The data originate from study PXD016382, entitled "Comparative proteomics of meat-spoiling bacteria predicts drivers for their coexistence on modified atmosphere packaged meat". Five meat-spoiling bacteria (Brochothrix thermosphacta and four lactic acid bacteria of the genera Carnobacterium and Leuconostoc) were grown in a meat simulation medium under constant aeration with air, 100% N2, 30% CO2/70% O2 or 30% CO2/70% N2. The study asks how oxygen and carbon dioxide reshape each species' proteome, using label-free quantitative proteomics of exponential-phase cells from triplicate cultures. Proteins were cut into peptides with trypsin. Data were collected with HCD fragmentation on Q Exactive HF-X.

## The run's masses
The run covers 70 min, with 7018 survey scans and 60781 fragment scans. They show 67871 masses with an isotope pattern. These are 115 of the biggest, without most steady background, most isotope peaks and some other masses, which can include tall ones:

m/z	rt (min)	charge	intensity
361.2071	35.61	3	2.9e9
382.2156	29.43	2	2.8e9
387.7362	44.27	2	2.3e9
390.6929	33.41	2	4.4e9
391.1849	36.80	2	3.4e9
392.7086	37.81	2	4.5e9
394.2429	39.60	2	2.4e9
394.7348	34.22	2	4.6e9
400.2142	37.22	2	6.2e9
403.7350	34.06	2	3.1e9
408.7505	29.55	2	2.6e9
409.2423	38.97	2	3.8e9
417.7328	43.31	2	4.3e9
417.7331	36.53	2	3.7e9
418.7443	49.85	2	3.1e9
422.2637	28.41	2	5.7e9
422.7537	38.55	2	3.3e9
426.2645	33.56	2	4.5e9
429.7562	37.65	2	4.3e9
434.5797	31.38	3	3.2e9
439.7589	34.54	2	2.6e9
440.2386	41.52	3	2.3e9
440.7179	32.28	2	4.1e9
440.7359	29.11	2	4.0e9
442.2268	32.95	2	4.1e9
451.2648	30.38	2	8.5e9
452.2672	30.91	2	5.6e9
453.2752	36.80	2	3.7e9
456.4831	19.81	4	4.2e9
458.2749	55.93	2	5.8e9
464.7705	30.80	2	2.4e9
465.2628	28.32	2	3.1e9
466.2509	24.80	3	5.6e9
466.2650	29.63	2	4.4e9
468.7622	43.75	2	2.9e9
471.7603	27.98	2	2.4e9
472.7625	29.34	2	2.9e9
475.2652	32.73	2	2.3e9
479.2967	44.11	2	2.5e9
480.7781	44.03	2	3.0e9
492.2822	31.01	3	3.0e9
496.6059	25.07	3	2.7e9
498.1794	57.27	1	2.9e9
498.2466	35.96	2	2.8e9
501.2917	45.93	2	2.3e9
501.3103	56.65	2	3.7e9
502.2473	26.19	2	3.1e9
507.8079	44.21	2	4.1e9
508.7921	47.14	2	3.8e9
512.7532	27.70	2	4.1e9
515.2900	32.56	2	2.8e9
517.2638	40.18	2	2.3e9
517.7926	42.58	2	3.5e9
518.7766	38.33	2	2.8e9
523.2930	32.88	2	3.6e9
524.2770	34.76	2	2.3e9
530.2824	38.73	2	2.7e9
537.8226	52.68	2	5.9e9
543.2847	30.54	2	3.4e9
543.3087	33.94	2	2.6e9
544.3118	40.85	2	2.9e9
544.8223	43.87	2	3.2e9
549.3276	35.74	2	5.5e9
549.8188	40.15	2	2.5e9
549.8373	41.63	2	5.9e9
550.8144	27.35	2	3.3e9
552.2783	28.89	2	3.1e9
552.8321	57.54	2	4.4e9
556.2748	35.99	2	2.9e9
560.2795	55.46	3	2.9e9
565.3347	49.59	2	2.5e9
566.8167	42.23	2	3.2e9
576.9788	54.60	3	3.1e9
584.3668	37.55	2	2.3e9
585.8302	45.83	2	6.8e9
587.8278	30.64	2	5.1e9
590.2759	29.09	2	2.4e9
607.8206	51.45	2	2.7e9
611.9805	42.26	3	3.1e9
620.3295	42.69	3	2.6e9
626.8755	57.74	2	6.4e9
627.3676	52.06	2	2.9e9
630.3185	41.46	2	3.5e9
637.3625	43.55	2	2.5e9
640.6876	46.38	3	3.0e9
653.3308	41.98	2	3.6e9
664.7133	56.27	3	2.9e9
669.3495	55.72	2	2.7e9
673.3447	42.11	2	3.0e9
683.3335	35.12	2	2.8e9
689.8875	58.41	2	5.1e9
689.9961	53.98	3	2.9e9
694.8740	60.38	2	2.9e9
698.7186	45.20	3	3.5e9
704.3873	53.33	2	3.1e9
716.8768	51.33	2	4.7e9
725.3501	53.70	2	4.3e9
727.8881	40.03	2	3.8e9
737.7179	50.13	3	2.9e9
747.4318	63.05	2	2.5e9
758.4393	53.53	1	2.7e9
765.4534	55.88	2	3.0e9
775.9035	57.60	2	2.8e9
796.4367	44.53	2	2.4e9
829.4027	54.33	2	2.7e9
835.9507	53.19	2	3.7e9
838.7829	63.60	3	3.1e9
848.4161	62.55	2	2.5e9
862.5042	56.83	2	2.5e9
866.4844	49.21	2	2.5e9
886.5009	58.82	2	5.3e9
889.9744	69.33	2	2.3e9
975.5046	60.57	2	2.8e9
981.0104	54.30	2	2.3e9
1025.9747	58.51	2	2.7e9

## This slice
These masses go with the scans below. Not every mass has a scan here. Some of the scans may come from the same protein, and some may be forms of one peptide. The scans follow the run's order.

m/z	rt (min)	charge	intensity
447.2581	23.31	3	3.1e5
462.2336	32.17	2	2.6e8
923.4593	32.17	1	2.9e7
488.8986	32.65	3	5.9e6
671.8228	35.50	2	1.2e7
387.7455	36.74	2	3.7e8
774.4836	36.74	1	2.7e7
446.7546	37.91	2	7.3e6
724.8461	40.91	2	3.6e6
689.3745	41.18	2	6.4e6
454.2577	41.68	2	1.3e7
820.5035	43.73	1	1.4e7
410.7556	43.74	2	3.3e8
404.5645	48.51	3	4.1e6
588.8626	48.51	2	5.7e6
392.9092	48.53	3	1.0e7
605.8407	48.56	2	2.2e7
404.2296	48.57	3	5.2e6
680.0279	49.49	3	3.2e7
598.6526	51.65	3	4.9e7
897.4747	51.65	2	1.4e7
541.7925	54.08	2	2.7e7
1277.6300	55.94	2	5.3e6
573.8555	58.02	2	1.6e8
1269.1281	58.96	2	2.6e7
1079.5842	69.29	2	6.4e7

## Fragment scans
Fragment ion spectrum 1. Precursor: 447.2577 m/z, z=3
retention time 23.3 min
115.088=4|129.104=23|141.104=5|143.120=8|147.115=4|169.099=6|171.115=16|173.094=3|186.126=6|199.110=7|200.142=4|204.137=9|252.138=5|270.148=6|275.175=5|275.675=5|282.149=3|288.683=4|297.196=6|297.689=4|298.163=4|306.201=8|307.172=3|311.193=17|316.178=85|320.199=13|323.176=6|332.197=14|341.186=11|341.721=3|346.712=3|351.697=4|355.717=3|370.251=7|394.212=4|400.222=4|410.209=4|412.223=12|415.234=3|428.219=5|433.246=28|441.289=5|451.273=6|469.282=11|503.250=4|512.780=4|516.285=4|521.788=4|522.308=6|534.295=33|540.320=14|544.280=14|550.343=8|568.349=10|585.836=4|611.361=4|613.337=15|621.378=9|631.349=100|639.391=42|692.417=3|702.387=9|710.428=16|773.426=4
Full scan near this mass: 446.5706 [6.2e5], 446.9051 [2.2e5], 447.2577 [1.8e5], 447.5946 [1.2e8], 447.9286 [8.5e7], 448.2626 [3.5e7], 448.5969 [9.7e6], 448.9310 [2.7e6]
Rank 1: unidentified

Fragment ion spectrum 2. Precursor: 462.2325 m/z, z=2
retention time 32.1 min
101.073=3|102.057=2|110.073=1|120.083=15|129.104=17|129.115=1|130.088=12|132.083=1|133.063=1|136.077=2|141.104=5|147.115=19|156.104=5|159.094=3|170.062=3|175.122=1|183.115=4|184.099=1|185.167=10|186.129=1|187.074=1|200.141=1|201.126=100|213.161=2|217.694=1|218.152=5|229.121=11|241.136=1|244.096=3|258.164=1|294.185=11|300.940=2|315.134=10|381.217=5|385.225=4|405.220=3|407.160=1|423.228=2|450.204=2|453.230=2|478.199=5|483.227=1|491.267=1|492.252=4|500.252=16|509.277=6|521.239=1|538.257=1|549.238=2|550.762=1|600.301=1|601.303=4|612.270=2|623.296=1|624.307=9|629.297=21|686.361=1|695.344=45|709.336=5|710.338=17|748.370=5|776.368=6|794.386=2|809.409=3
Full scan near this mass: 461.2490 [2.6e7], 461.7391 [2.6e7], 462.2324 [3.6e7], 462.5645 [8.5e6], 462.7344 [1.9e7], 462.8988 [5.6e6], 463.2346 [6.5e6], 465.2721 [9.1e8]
Rank 1: DIADQYAK
Conf.: very strong, 98%
Source protein: ATP synthase subunit delta (atpH, A0AB35FWX2)
Interpreted peaks: 101.073 = Imm-Q, 129.104 = y1-H2O, 130.088 = y1-NH3, 136.077 = Imm-Y, 147.115 = y1, 187.074 = AD internal, 200.141 = y2-H2O, 201.126 = a2, 218.152 = y2, 229.121 = b2, 244.096 = DQ internal, 315.134 = ADQ internal, 381.217 = y3, 407.160 = DQY internal, 453.230 = precursor-H2O++, 478.199 = ADQY internal, 491.267 = y4-H2O, 492.252 = y4-NH3, 509.277 = y4, 624.307 = y5, 695.344 = y6
Further peaks fit a co-eluting peptide: RLDDEFK [z=2] - 294.185 = y2, 385.225 = b3, 423.228 = y3, 500.252 = b4, 538.257 = y4, 629.297 = b5, 776.368 = b6

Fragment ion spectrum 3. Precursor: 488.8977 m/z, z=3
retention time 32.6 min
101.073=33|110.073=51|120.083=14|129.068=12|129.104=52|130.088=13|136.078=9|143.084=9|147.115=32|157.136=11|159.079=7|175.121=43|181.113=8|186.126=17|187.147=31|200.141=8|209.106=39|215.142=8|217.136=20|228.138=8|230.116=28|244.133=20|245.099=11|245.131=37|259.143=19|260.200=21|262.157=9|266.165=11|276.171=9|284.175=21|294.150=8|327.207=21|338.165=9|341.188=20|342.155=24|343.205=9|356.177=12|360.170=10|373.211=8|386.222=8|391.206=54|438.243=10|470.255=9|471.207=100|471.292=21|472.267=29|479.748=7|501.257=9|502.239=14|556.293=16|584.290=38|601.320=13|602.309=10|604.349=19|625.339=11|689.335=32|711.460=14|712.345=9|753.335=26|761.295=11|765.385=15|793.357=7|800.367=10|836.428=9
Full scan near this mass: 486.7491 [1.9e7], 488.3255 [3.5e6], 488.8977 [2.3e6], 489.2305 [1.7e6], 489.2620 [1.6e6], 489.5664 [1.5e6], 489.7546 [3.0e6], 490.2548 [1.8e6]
Rank 1: HAFDLQSM[+15.9949]QPM[+15.9949]K
Conf.: very strong, 99%
Source protein: Cytochrome ubiquinol oxidase subunit I (KII88_06985, A0AB35G0G5)
Interpreted peaks: 101.073 = Imm-Q, 110.073 = Imm-H, 120.083 = Imm-F, 129.104 = y1-H2O, 130.088 = y1-NH3, 147.115 = y1, 181.113 = a2, 209.106 = b2, 294.150 = y2, 327.207 = y3-CH4SO, 338.165 = b3-H2O, 356.177 = b3, 391.206 = y3, 471.207 = b4, 501.257 = y4-H2O, 502.239 = y4-NH3, 556.293 = a5, 584.290 = b5, 689.335 = y6-CH4SO, 712.345 = b6, 753.335 = y6

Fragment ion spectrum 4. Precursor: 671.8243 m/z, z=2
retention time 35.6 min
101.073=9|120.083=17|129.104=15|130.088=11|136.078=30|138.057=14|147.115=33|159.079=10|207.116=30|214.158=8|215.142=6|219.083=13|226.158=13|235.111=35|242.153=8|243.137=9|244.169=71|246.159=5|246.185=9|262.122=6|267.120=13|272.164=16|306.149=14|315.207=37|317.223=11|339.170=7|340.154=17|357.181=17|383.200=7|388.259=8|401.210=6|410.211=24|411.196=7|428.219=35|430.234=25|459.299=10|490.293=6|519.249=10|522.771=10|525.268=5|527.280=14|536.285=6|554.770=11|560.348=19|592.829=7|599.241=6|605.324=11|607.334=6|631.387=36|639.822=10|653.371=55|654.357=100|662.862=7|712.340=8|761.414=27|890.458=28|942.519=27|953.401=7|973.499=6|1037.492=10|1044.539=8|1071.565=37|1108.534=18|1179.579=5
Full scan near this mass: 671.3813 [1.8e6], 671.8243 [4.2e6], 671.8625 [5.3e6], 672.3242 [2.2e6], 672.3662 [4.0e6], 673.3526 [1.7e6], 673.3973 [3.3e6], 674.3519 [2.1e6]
Rank 1: YAAM[+15.9949]EGVDETIK
Conf.: very strong, 99%
Source protein: Cytochrome ubiquinol oxidase subunit I (KII88_06985, A0AB35G0G5)
Interpreted peaks: 129.104 = y1-H2O, 130.088 = y1-NH3, 136.078 = Imm-Y, 147.115 = y1, 207.116 = a2, 235.111 = b2, 306.149 = b3, 490.293 = y4, 519.249 = y9++, 522.771 = y10-CH4SO++, 554.770 = y10++, 605.324 = y5, 639.822 = precursor-CH4SO++, 761.414 = y7, 890.458 = y8, 973.499 = y9-CH4SO, 1037.492 = y9, 1044.539 = y10-CH4SO, 1108.534 = y10, 1179.579 = y11

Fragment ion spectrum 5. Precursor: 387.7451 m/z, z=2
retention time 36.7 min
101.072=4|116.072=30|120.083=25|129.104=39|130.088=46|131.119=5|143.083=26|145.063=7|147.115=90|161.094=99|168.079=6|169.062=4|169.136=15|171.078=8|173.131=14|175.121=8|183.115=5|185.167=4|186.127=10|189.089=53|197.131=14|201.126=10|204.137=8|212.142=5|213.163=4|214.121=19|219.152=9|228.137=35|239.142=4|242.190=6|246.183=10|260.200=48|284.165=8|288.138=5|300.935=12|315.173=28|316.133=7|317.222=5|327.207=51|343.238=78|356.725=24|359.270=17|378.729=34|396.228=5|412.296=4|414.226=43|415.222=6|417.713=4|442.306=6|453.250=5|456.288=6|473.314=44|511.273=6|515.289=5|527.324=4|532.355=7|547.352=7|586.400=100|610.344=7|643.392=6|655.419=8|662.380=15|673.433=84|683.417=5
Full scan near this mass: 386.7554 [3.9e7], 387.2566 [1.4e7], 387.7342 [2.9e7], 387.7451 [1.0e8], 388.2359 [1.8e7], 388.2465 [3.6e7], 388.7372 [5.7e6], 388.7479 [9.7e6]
Rank 1: TSLNVIK
Conf.: very strong, 99%
Source protein: ATP synthase subunit delta (atpH, A0AB35FWX2)
Interpreted peaks: 129.104 = y1-H2O, 130.088 = y1-NH3, 147.115 = y1, 161.094 = a2, 171.078 = b2-H2O, 173.131 = SL-CO internal, 183.115 = SL-H2O internal, 185.167 = VI-CO internal, 186.127 = NV-CO internal, 189.089 = b2, 201.126 = SL internal, 213.163 = VI internal, 214.121 = NV internal, 228.137 = LN internal, 242.190 = y2-H2O, 260.200 = y2, 284.165 = b3-H2O, 315.173 = SLN internal, 327.207 = LNV internal, 359.270 = y3, 456.288 = y4-NH3, 473.314 = y4, 515.289 = b5, 586.400 = y5, 655.419 = y6-H2O, 673.433 = y6

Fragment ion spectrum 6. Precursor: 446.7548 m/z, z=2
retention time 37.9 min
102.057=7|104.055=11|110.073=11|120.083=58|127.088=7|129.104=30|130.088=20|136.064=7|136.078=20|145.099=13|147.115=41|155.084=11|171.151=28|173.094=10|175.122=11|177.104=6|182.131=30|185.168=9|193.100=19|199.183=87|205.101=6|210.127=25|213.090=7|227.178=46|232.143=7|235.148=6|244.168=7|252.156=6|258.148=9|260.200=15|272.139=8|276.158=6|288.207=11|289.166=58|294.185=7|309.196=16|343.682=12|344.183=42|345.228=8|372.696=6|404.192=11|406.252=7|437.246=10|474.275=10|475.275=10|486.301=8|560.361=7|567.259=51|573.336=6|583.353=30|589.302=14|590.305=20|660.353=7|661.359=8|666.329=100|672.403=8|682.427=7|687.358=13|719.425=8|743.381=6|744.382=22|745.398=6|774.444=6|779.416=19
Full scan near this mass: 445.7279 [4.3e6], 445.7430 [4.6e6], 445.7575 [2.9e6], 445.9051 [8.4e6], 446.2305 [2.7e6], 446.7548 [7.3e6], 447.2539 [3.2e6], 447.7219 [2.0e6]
Rank 1: LLVYN[+0.9840]NR
Conf.: very strong, 99%
Source protein: ATP synthase subunit delta (atpH, A0AB35FWX2)
Interpreted peaks: 136.078 = Imm-Y, 175.122 = y1, 199.183 = a2, 227.178 = b2, 272.139 = y2-NH3, 289.166 = y2, 404.192 = y3, 567.259 = y4, 666.329 = y5, 779.416 = y6

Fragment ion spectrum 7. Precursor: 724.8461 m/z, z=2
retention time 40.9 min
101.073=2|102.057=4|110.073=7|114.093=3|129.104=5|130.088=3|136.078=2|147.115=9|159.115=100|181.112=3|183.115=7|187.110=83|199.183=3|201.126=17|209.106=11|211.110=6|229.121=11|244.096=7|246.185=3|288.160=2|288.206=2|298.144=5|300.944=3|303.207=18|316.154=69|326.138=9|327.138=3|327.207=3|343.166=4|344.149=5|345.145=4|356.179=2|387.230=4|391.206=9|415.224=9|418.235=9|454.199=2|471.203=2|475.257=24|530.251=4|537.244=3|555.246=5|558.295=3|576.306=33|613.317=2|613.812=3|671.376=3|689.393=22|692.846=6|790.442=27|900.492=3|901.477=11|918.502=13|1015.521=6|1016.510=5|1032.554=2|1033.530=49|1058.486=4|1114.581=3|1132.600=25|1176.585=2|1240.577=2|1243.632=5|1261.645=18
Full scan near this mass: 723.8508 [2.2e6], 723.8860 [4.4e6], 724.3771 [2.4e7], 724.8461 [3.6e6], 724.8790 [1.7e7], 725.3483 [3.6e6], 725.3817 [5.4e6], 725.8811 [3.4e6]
Against scan 3, the neutral mass is about 15.99 Da lighter. Recurring here: scan 3's b2, b3, b4, y1 and y3.
Rank 1: HAFDLQSMQPM[+15.9949]K
Conf.: strong, 90%
Source protein: Cytochrome ubiquinol oxidase subunit I (KII88_06985, A0AB35G0G5)
Interpreted peaks: 101.073 = Imm-Q, 110.073 = Imm-H, 129.104 = y1-H2O, 130.088 = y1-NH3, 147.115 = y1, 181.112 = a2, 209.106 = b2, 327.207 = y3-CH4SO, 356.179 = b3, 391.206 = y3, 471.203 = b4, 692.846 = precursor-CH4SO++, 1058.486 = b9, 1176.585 = y10-CH4SO, 1240.577 = y10

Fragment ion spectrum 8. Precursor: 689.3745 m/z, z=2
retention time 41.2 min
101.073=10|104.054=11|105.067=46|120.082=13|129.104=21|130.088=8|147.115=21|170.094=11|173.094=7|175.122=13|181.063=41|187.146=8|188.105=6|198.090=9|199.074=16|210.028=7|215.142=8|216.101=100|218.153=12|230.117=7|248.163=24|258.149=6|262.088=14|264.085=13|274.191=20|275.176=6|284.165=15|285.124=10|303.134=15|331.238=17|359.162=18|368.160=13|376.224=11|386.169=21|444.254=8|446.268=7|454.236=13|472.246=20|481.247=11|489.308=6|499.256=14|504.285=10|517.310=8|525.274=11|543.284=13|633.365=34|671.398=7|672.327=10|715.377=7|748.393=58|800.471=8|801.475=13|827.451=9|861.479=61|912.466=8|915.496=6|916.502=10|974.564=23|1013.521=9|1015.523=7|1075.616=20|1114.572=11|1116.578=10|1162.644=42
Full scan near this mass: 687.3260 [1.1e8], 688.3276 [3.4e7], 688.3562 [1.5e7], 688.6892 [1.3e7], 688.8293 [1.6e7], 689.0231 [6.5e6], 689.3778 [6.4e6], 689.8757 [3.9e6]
Rank 1: SQSTLIDGSLQTK
Conf.: very strong, 99%
Source protein: ATP synthase subunit delta (atpH, A0AB35FWX2)
Interpreted peaks: 101.073 = Imm-Q, 129.104 = y1-H2O, 130.088 = y1-NH3, 147.115 = y1, 187.146 = TL-CO internal, 188.105 = a2, 198.090 = b2-H2O, 199.074 = b2-NH3, 215.142 = TL internal, 216.101 = b2, 230.117 = QT internal, 248.163 = y2, 258.149 = GSL internal, 285.124 = b3-H2O, 303.134 = b3, 376.224 = y3, 386.169 = b4-H2O, 489.308 = y4, 499.256 = b5-H2O, 633.365 = y6, 748.393 = y7, 861.479 = y8, 974.564 = y9, 1075.616 = y10, 1162.644 = y11

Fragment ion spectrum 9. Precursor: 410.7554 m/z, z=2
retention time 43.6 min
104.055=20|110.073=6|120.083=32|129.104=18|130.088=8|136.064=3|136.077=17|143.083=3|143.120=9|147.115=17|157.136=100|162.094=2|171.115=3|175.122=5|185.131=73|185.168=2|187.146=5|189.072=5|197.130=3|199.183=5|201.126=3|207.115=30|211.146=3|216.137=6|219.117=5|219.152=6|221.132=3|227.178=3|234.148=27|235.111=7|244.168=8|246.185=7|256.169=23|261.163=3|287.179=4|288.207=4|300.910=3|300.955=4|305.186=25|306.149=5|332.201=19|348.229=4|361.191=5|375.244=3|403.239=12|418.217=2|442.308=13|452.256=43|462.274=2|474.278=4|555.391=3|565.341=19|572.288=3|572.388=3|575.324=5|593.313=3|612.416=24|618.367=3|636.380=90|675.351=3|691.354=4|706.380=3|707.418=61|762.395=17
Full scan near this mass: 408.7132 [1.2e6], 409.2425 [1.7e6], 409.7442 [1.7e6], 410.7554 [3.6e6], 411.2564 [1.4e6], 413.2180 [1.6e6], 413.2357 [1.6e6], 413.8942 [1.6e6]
Rank 1: LAAIFASK
Conf.: very strong, 99%
Source protein: ATP synthase subunit delta (atpH, A0AB35FWX2)
Interpreted peaks: 120.083 = Imm-F, 129.104 = y1-H2O, 130.088 = y1-NH3, 143.083 = AA internal, 147.115 = y1, 157.136 = a2, 185.131 = b2, 216.137 = y2-H2O, 219.117 = FA internal, 234.148 = y2, 256.169 = b3, 261.163 = IF internal, 305.186 = y3, 306.149 = FAS internal, 332.201 = AIF internal, 403.239 = AAIF internal, 452.256 = y4, 565.341 = y5, 618.367 = y6-H2O, 636.380 = y6, 707.418 = y7

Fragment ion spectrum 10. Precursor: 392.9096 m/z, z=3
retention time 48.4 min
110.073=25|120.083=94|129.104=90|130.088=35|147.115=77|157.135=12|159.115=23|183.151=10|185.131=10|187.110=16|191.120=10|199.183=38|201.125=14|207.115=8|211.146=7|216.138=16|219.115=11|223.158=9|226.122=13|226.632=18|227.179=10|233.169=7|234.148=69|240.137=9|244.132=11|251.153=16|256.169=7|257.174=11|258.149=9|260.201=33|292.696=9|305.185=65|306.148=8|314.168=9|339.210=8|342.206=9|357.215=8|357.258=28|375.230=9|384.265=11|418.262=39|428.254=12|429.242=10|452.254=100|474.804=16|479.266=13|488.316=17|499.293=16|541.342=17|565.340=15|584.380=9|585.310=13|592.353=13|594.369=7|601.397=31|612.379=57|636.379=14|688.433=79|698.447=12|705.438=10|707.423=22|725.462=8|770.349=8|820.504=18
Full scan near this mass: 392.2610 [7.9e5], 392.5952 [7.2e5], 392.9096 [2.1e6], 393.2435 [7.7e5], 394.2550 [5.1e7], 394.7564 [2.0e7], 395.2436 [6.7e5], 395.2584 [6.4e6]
Relative to scan 9, this peptide measures about 356.21 Da heavier. The peaks in common include that scan's y1, y2, y3, y4, y5, y6 and y7. Moved by the same mass: scan 9's b2 to 541.342 (b5 here), b3 to 612.379 (b6 here).
Rank 1: LDKLAAIFASK
Conf.: very strong, 99%
Source protein: ATP synthase subunit delta (atpH, A0AB35FWX2)
Interpreted peaks: 120.083 = Imm-F, 129.104 = y1-H2O, 130.088 = y1-NH3, 147.115 = y1, 157.135 = LA-CO internal, 185.131 = LA internal, 191.120 = FA-CO internal, 201.125 = a2, 216.138 = y2-H2O, 219.115 = FA internal, 226.632 = y4++, 234.148 = y2, 244.132 = DK internal, 256.169 = LAA internal, 305.185 = y3, 306.148 = FAS internal, 339.210 = b3-H2O, 357.215 = b3, 384.265 = KLAA internal, 428.254 = b8-NH3++, 452.254 = y4, 474.804 = y9++, 541.342 = b5, 565.340 = y5, 584.380 = a6, 594.369 = b6-H2O, 612.379 = b6, 636.379 = y6, 707.423 = y7, 725.462 = b7, 820.504 = y8

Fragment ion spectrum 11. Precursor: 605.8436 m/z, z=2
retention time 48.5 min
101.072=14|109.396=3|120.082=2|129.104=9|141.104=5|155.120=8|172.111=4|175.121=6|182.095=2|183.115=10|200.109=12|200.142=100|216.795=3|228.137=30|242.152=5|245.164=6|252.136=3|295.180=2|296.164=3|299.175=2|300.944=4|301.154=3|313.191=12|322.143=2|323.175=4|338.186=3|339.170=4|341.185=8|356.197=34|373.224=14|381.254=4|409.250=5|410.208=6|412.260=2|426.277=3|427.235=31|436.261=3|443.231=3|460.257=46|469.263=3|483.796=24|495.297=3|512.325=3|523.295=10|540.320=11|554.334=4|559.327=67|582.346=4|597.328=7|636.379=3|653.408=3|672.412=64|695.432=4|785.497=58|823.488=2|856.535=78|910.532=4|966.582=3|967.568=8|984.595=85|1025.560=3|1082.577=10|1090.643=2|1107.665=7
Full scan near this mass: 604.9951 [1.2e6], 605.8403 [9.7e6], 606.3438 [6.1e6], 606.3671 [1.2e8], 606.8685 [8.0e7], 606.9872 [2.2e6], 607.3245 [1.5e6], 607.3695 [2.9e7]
Rank 1: KGDSQILFFR
Conf.: strong, 90%
Source protein: Cytochrome ubiquinol oxidase subunit I (KII88_06985, A0AB35G0G5)
Interpreted peaks: 101.072 = Imm-Q, 120.082 = Imm-F, 175.121 = y1, 301.154 = b3, 469.263 = y3, 582.346 = y4, 597.328 = precursor-NH3++, 695.432 = y5, 823.488 = y6, 910.532 = y7, 1025.560 = y8, 1082.577 = y9
Further peaks fit a co-eluting peptide: NIQALIVSPTR [z=2] - 228.137 = b2, 356.197 = b3, 373.224 = y3, 427.235 = b4, 460.257 = y4, 540.320 = b5, 559.327 = y5, 653.408 = b6, 672.412 = y6, 785.497 = y7, 856.535 = y8, 984.595 = y9

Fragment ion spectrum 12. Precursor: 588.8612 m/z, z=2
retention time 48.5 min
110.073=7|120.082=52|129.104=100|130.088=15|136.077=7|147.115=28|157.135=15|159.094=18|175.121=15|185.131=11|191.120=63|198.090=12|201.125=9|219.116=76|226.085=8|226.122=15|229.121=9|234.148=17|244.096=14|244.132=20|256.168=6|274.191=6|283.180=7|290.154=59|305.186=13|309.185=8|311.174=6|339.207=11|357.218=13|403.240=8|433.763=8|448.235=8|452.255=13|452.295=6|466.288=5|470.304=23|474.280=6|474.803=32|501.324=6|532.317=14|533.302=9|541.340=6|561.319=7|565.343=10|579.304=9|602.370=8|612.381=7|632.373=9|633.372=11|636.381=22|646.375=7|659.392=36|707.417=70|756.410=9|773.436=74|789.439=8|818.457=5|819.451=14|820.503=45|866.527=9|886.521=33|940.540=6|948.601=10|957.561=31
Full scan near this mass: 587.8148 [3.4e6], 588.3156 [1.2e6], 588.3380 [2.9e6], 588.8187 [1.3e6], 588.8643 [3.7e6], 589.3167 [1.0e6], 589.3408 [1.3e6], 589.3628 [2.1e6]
Same neutral mass as scan 10, in a different charge state and at about the same time. Recurring here: scan 10's y2, y3, y4, y5, y6, y7, y8 and y9++.
Rank 1: LDKLAAIFASK
Conf.: very strong, 99%
Source protein: ATP synthase subunit delta (atpH, A0AB35FWX2)
Interpreted peaks: 120.082 = Imm-F, 129.104 = y1-H2O, 130.088 = y1-NH3, 147.115 = y1, 201.125 = a2, 229.121 = b2, 234.148 = y2, 256.168 = LAA internal, 305.186 = y3, 339.207 = b3-H2O, 357.218 = b3, 452.255 = y4, 452.295 = b4-H2O, 466.288 = y9-NH3++, 470.304 = b4, 474.803 = y9++, 532.317 = y10++, 541.340 = b5, 565.343 = y5, 612.381 = b6, 636.381 = y6, 707.417 = y7, 820.503 = y8, 948.601 = y9
Further peaks fit a co-eluting peptide: AFALNGTNLVR [z=2] - 175.121 = y1, 219.116 = b2, 274.191 = y2, 290.154 = b3, 403.240 = b4, 501.324 = y4, 602.370 = y5, 659.392 = y6, 773.436 = y7, 886.521 = y8, 957.561 = y9

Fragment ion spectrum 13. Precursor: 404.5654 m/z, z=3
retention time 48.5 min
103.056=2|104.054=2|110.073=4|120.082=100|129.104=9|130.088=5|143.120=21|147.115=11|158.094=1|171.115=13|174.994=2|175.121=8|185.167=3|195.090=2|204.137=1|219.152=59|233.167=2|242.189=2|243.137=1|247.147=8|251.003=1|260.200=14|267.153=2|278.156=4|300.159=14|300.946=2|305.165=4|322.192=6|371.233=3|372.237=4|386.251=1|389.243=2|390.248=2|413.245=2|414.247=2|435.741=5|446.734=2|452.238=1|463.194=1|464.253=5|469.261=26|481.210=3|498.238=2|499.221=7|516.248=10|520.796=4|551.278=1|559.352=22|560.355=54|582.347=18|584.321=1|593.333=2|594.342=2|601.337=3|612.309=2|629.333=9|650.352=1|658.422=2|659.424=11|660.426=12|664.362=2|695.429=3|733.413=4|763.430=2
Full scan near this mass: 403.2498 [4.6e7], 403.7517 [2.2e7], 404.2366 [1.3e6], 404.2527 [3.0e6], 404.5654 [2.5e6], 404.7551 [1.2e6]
Rank 1: KGDSQILFFR via the M+1 peak
Conf.: very strong, 99%
Source protein: Cytochrome ubiquinol oxidase subunit I (KII88_06985, A0AB35G0G5)
Interpreted peaks: 120.082 = Imm-F, 158.094 = y1-NH3, 175.121 = y1, 305.165 = y2-NH3, 322.192 = y2, 452.238 = y3-NH3, 469.261 = y3, 498.238 = b5-H2O, 499.221 = b5-NH3, 516.248 = b5, 582.347 = y4, 601.337 = a6, 612.309 = b6-NH3, 629.333 = b6, 695.429 = y5

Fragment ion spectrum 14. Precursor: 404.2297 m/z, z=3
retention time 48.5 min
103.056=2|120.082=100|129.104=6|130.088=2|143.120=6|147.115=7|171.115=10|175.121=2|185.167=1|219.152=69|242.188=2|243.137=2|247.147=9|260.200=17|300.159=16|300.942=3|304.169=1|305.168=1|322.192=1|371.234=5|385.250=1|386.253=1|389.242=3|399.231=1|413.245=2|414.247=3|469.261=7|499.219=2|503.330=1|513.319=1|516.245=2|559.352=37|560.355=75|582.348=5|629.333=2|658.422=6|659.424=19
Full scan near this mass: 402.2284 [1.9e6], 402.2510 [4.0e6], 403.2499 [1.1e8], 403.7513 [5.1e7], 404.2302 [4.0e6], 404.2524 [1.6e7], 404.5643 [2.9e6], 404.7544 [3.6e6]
The same neutral mass as scan 11, at another charge and at about the same time. Recurring here: that scan's y1, y3 and y4.
Rank 1: KGDSQILFFR
Conf.: very strong, 99%
Source protein: Cytochrome ubiquinol oxidase subunit I (KII88_06985, A0AB35G0G5)
Interpreted peaks: 120.082 = Imm-F, 175.121 = y1, 305.168 = y2-NH3, 322.192 = y2, 469.261 = y3, 499.219 = b5-NH3, 516.245 = b5, 582.348 = y4, 629.333 = b6
Further peaks fit a co-eluting peptide: FVGLELK [z=2] - 147.115 = y1, 247.147 = b2, 260.200 = y2, 304.169 = b3, 389.242 = y3, 559.352 = y5, 658.422 = y6

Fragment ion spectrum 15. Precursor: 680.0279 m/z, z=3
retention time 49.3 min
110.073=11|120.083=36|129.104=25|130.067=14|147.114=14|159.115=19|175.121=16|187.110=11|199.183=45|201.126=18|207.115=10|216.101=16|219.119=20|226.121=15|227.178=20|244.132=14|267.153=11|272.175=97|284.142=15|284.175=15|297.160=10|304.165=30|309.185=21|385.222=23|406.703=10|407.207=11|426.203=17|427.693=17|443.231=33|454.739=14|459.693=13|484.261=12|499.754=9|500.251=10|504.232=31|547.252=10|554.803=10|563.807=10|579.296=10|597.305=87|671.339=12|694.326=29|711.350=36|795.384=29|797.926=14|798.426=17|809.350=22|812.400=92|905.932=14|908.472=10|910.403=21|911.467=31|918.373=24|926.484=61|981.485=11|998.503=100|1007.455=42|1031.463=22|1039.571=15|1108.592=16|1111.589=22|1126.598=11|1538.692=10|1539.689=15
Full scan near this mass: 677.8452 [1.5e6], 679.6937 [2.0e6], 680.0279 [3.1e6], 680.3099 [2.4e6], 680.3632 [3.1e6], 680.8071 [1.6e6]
Rank 1: DKAQPWSLISVTNPDTHK via the M+1 peak
Conf.: very strong, 99%
Source protein: Cytochrome ubiquinol oxidase subunit I (KII88_06985, A0AB35G0G5)
Interpreted peaks: 110.073 = Imm-H, 129.104 = y1-H2O, 147.114 = y1, 159.115 = SV-CO internal, 187.110 = SV internal, 199.183 = LI-CO internal, 201.126 = SL internal, 216.101 = TN internal, 226.121 = b2-H2O, 227.178 = LI internal, 244.132 = b2, 284.142 = PW internal, 284.175 = y2, 297.160 = b3-H2O, 385.222 = y3, 406.703 = y7++, 407.207 = b7++, 426.203 = b4-NH3, 443.231 = b4, 454.739 = b8-H2O++, 484.261 = PWSL internal, 499.754 = y9++, 500.251 = y4, 554.803 = b10-H2O++, 563.807 = b10++, 579.296 = y5-H2O, 597.305 = y5, 694.326 = y6-NH3, 711.350 = y6, 795.384 = b7-H2O, 797.926 = y14++, 798.426 = y14++ 13C, 812.400 = y7, 908.472 = b8-H2O, 911.467 = y8, 926.484 = b8, 998.503 = y9, 1039.571 = b9, 1108.592 = b10-H2O, 1111.589 = y10, 1126.598 = b10

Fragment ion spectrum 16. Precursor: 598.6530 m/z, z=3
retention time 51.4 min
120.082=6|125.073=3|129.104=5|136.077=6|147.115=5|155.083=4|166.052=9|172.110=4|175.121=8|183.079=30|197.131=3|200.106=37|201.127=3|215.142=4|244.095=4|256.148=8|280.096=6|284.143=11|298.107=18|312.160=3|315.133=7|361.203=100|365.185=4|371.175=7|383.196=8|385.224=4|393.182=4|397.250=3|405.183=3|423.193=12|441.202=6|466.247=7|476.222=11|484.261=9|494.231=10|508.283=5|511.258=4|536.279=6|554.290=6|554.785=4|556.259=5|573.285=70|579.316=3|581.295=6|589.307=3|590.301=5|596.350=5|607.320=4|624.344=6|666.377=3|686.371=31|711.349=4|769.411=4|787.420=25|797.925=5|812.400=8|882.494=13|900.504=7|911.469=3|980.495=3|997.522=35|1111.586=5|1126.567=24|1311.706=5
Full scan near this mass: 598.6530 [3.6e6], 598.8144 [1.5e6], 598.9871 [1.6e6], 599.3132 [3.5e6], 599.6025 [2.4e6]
Rank 1: AQPWSLISVTNPDTHK
Conf.: very strong, 99%
Source protein: Cytochrome ubiquinol oxidase subunit I (KII88_06985, A0AB35G0G5)
Interpreted peaks: 129.104 = y1-H2O, 147.115 = y1, 172.110 = a2, 183.079 = b2-NH3, 200.106 = b2, 385.224 = y3, 711.349 = y6, 797.925 = y14++, 812.400 = y7, 911.469 = y8, 980.495 = y9-H2O, 1111.586 = y10, 1311.706 = y12

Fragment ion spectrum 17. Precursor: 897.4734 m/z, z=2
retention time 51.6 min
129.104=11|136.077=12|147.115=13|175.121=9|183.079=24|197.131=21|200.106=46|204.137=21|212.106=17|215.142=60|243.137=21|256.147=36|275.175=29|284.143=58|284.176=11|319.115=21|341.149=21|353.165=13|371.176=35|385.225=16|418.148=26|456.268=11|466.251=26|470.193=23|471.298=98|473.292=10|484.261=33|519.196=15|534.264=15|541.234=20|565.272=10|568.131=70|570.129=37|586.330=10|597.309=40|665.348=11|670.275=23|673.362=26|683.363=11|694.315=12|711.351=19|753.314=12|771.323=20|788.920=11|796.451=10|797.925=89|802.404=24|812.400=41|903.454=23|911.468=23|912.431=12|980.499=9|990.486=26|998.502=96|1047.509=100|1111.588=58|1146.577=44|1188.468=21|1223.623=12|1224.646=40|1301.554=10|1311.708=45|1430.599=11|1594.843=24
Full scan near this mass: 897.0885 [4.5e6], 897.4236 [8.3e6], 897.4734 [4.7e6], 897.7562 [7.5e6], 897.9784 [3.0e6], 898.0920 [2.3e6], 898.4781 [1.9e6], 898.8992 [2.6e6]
Same neutral mass as scan 16, at another charge and at about the same time. Recurring here: scan 16's y1, y3, y6, y7, y8, y10, y12 and y14++.
Rank 1: AQPWSLISVTNPDTHK
Conf.: very strong, 99%
Source protein: Cytochrome ubiquinol oxidase subunit I (KII88_06985, A0AB35G0G5)
Interpreted peaks: 129.104 = y1-H2O, 147.115 = y1, 183.079 = b2-NH3, 200.106 = b2, 284.176 = y2, 353.165 = PWS-H2O internal, 371.176 = PWS internal, 385.225 = y3, 484.261 = PWSL internal, 597.309 = y5, 665.348 = b6-H2O, 683.363 = b6, 711.351 = y6, 788.920 = y14-H2O++, 796.451 = b7, 797.925 = y14++, 812.400 = y7, 911.468 = y8, 980.499 = y9-H2O, 998.502 = y9, 1111.588 = y10, 1311.708 = y12, 1594.843 = y14

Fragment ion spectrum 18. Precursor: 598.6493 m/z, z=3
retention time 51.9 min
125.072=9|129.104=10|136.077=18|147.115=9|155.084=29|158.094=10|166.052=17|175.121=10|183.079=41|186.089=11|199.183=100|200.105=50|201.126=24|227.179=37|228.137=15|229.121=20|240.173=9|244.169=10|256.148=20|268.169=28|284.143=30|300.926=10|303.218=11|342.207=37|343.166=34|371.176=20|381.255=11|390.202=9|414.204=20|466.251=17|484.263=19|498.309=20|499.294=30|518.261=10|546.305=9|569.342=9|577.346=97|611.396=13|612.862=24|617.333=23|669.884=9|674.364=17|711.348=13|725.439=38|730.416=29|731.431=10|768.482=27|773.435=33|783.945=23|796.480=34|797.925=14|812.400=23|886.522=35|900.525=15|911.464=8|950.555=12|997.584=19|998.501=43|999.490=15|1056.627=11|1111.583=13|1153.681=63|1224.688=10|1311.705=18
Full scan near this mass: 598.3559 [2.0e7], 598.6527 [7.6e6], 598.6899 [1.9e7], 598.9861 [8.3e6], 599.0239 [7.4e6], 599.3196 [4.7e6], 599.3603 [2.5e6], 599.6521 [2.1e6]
The same neutral mass as scan 17, in a different charge state and at about the same time. Recurring here: that scan's y1, y6, y7, y8, y9, y10, y12 and y14++.
Rank 1: AQPWSLISVTNPDTHK
Conf.: very strong, 99%
Source protein: Cytochrome ubiquinol oxidase subunit I (KII88_06985, A0AB35G0G5)
Interpreted peaks: 129.104 = y1-H2O, 147.115 = y1, 183.079 = b2-NH3, 200.105 = b2, 711.348 = y6, 797.925 = y14++, 812.400 = y7, 911.464 = y8, 998.501 = y9, 1111.583 = y10, 1311.705 = y12

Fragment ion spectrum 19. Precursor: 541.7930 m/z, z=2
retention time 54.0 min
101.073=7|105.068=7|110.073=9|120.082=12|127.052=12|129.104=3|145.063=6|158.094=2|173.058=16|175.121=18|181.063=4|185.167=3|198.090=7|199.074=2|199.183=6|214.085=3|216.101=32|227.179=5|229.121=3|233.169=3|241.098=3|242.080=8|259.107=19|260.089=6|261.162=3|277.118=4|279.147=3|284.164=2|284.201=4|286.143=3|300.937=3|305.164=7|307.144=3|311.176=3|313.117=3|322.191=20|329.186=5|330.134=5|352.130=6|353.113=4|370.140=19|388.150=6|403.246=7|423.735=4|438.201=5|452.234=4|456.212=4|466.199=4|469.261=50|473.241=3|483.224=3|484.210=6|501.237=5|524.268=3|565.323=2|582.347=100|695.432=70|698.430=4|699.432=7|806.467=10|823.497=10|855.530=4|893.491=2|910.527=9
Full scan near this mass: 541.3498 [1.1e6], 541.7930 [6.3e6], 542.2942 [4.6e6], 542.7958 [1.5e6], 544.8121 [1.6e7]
Against scan 14, this peptide measures about 128.10 Da lighter. Shared peaks include scan 14's y1, y2, y3 and y4. Shifted by that mass: that scan's b5 to 388.150 (b4 here), b6 to 501.237 (b5 here).
Rank 1: GDSQILFFR
Conf.: very strong, 99%
Source protein: Cytochrome ubiquinol oxidase subunit I (KII88_06985, A0AB35G0G5)
Interpreted peaks: 101.073 = Imm-Q, 120.082 = Imm-F, 145.063 = a2, 158.094 = y1-NH3, 173.058 = b2, 175.121 = y1, 198.090 = SQ-H2O internal, 199.183 = IL-CO internal, 216.101 = SQ internal, 227.179 = IL internal, 233.169 = LF-CO internal, 242.080 = b3-H2O, 260.089 = b3, 261.162 = LF internal, 305.164 = y2-NH3, 311.176 = SQI-H2O internal, 322.191 = y2, 329.186 = SQI internal, 370.140 = b4-H2O, 388.150 = b4, 452.234 = y3-NH3, 469.261 = y3, 473.241 = a5, 483.224 = b5-H2O, 484.210 = b5-NH3, 501.237 = b5, 565.323 = y4-NH3, 582.347 = y4, 695.432 = y5, 806.467 = y6-NH3, 823.497 = y6, 893.491 = y7-NH3, 910.527 = y7

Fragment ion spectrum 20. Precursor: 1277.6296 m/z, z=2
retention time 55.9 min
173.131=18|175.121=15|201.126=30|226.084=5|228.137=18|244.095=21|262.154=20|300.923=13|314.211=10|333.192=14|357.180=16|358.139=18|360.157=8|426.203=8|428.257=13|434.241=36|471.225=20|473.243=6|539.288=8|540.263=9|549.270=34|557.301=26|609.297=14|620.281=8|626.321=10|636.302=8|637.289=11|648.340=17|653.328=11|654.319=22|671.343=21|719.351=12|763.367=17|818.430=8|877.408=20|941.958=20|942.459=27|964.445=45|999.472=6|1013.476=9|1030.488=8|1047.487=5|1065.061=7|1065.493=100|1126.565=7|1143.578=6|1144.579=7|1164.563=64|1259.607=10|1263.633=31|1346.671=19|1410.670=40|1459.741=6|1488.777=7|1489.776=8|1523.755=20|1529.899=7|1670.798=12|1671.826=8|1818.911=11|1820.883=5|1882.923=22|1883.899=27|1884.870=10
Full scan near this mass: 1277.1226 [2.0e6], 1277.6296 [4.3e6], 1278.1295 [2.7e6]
Rank 1: TVLNENPDFIM[+15.9949]VVTSNDVDTASR via the M+1 peak
Conf.: very strong, 99%
Source protein: ATP synthase subunit delta (atpH, A0AB35FWX2)
Interpreted peaks: 173.131 = a2, 175.121 = y1, 201.126 = b2, 226.084 = NE-H2O internal, 228.137 = LN internal, 244.095 = NE internal, 262.154 = y2, 314.211 = b3, 333.192 = y3, 357.180 = LNE internal, 358.139 = NEN internal, 360.157 = PDF internal, 428.257 = b4, 434.241 = y4, 471.225 = LNEN internal, 473.243 = PDFI internal, 539.288 = b5-H2O, 549.270 = y5, 557.301 = b5, 620.281 = PDFIM[+15.9949] internal, 648.340 = y6, 653.328 = b6-H2O, 654.319 = b6-NH3, 671.343 = b6, 719.351 = PDFIM[+15.9949]V internal, 763.367 = y7, 877.408 = y8, 941.958 = y17++, 942.459 = y17++ 13C, 964.445 = y9, 1013.476 = b9-NH3, 1030.488 = b9, 1047.487 = y10-H2O, 1065.493 = y10, 1126.565 = b10-NH3, 1143.578 = b10, 1144.579 = b10 13C, 1164.563 = y11, 1263.633 = y12, 1346.671 = y13-CH4SO, 1410.670 = y13, 1523.755 = y14, 1818.911 = y17-CH4SO, 1882.923 = y17

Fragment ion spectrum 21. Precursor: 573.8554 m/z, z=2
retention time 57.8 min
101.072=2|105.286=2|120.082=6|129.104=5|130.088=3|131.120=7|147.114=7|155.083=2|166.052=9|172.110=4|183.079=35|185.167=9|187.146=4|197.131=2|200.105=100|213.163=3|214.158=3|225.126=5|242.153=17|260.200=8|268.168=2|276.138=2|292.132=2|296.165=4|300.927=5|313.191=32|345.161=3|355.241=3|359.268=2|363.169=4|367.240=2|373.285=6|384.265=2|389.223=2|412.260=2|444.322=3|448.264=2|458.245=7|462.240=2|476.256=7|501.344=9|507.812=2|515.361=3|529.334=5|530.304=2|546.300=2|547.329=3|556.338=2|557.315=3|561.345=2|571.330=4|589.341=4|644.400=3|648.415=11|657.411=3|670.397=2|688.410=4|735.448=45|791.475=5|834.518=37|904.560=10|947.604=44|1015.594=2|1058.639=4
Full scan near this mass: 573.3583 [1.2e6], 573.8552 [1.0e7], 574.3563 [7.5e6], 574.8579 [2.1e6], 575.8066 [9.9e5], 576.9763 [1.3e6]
Rank 1: AQLVSFGALLK
Conf.: very strong, 99%
Source protein: Cytochrome ubiquinol oxidase subunit I (KII88_06985, A0AB35G0G5)
Interpreted peaks: 101.072 = Imm-Q, 120.082 = Imm-F, 129.104 = y1-H2O, 130.088 = y1-NH3, 147.114 = y1, 172.110 = a2, 183.079 = b2-NH3, 185.167 = LV-CO internal, 200.105 = b2, 213.163 = LV internal, 214.158 = QL-CO internal, 242.153 = QL internal, 260.200 = y2, 276.138 = FGA internal, 292.132 = SFG internal, 296.165 = b3-NH3, 313.191 = b3, 363.169 = SFGA internal, 373.285 = y3, 384.265 = a4, 389.223 = FGAL internal, 412.260 = b4, 444.322 = y4, 501.344 = y5, 529.334 = y10-H2O++, 648.415 = y6, 735.448 = y7, 834.518 = y8, 947.604 = y9, 1058.639 = y10-NH3

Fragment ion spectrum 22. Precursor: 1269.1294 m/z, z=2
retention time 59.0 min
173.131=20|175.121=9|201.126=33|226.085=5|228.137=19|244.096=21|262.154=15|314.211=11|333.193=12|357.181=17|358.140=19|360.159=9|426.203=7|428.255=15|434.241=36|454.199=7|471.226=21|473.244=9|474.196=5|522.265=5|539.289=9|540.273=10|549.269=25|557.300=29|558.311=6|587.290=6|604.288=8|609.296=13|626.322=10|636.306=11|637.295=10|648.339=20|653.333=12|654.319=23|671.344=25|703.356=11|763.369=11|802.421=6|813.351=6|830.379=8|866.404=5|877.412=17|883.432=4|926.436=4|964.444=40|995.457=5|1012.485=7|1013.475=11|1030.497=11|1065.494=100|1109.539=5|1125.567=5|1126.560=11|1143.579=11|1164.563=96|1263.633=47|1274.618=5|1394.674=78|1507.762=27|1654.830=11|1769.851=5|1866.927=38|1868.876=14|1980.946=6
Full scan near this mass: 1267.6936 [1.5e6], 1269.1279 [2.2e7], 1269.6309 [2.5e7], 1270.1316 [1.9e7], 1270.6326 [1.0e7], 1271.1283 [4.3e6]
Rank 1: TVLNENPDFIMVVTSNDVDTASR
Conf.: very strong, 99%
Source protein: ATP synthase subunit delta (atpH, A0AB35FWX2)
Interpreted peaks: 173.131 = a2, 175.121 = y1, 201.126 = b2, 226.085 = NE-H2O internal, 228.137 = LN internal, 244.096 = NE internal, 262.154 = y2, 314.211 = b3, 333.193 = y3, 357.181 = LNE internal, 358.140 = NEN internal, 360.159 = PDF internal, 428.255 = b4, 434.241 = y4, 471.226 = LNEN internal, 473.244 = PDFI internal, 539.289 = b5-H2O, 540.273 = b5-NH3, 549.269 = y5, 557.300 = b5, 604.288 = PDFIM internal, 648.339 = y6, 653.333 = b6-H2O, 654.319 = b6-NH3, 671.344 = b6, 703.356 = PDFIMV internal, 763.369 = y7, 866.404 = b8-NH3, 877.412 = y8, 883.432 = b8, 964.444 = y9, 1012.485 = b9-H2O, 1013.475 = b9-NH3, 1030.497 = b9, 1065.494 = y10, 1125.567 = b10-H2O, 1126.560 = b10-NH3, 1143.579 = b10, 1164.563 = y11, 1263.633 = y12, 1274.618 = b11, 1394.674 = y13, 1507.762 = y14, 1654.830 = y15, 1769.851 = y16, 1866.927 = y17, 1980.946 = y18

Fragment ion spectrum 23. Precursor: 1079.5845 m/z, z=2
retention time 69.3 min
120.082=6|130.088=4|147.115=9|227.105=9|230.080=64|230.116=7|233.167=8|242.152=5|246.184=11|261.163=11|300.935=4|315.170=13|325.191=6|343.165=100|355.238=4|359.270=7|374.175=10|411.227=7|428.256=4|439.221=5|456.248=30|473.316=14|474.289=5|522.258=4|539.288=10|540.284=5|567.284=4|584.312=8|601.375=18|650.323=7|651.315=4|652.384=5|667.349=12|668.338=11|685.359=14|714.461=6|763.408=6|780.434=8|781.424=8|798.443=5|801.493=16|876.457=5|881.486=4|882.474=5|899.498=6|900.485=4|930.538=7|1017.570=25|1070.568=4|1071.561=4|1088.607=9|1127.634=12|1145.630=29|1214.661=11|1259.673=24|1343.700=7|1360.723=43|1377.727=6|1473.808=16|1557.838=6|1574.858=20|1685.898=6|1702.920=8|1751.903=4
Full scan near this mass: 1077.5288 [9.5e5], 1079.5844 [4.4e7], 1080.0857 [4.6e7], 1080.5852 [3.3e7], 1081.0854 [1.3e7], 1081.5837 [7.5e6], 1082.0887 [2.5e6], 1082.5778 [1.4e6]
Rank 1: DNLLQTLTNGASESIQNLVK
Conf.: very strong, 99%
Source protein: ATP synthase subunit delta (atpH, A0AB35FWX2)
Interpreted peaks: 130.088 = y1-NH3, 147.115 = y1, 230.080 = b2, 230.116 = QT internal, 242.152 = LQ internal, 246.184 = y2, 315.170 = a3, 343.165 = b3, 355.238 = LLQ internal, 359.270 = y3, 428.256 = a4, 439.221 = b4-NH3, 456.248 = b4, 473.316 = y4, 567.284 = b5-NH3, 584.312 = b5, 601.375 = y5, 667.349 = b6-H2O, 668.338 = b6-NH3, 685.359 = b6, 714.461 = y6, 780.434 = b7-H2O, 781.424 = b7-NH3, 798.443 = b7, 801.493 = y7, 881.486 = b8-H2O, 882.474 = b8-NH3, 899.498 = b8, 930.538 = y8, 1017.570 = y9, 1070.568 = b10, 1088.607 = y10, 1145.630 = y11, 1259.673 = y12, 1343.700 = y13-NH3, 1360.723 = y13, 1473.808 = y14, 1557.838 = y15-NH3, 1574.858 = y15, 1685.898 = y16-NH3, 1702.920 = y16

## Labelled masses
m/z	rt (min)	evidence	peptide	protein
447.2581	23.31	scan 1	not assigned	-
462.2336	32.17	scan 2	DIADQYAK	atpH
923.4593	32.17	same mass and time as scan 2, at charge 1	DIADQYAK	atpH
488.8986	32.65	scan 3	HAFDLQSM[+15.9949]QPM[+15.9949]K	Cytochrome ubiquinol oxidase subunit I (A0AB35G0G5)
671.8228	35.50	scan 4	YAAM[+15.9949]EGVDETIK	Cytochrome ubiquinol oxidase subunit I (A0AB35G0G5)
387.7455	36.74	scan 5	TSLNVIK	atpH
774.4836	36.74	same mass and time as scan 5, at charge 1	TSLNVIK	atpH
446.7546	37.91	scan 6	LLVYN[+0.9840]NR	atpH
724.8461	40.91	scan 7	HAFDLQSMQPM[+15.9949]K	Cytochrome ubiquinol oxidase subunit I (A0AB35G0G5)
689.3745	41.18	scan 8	SQSTLIDGSLQTK	atpH
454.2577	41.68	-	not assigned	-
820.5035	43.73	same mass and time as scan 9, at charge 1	LAAIFASK	atpH
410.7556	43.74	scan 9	LAAIFASK	atpH
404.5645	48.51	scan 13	KGDSQILFFR via the M+1 peak	Cytochrome ubiquinol oxidase subunit I (A0AB35G0G5)
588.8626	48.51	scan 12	LDKLAAIFASK	atpH
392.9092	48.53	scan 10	LDKLAAIFASK	atpH
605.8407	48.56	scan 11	KGDSQILFFR	Cytochrome ubiquinol oxidase subunit I (A0AB35G0G5)
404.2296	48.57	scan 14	KGDSQILFFR	Cytochrome ubiquinol oxidase subunit I (A0AB35G0G5)
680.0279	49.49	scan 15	DKAQPWSLISVTNPDTHK via the M+1 peak	Cytochrome ubiquinol oxidase subunit I (A0AB35G0G5)
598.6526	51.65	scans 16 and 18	AQPWSLISVTNPDTHK	Cytochrome ubiquinol oxidase subunit I (A0AB35G0G5)
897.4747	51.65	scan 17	AQPWSLISVTNPDTHK	Cytochrome ubiquinol oxidase subunit I (A0AB35G0G5)
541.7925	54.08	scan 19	GDSQILFFR	Cytochrome ubiquinol oxidase subunit I (A0AB35G0G5)
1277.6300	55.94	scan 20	TVLNENPDFIM[+15.9949]VVTSNDVDTASR via the M+1 peak	atpH
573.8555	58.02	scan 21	AQLVSFGALLK	Cytochrome ubiquinol oxidase subunit I (A0AB35G0G5)
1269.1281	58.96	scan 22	TVLNENPDFIMVVTSNDVDTASR	atpH
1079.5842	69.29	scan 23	DNLLQTLTNGASESIQNLVK	atpH

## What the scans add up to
- Scans 2, 5, 6, 8, 9, 10, 12, 20, 22 and 23: 8 peptides of ATP synthase subunit delta (atpH, A0AB35FWX2). These scans cover residues 7-14, 31-87, 124-134 and 158-170 of its 180 residues.
- Scans 3, 4, 7, 11, 13, 14, 15, 16, 17, 18, 19 and 21: 7 peptides of Cytochrome ubiquinol oxidase subunit I (KII88_06985, A0AB35G0G5). These scans cover residues 169-179, 215-224, 248-271 and 277-294 of its 490 residues.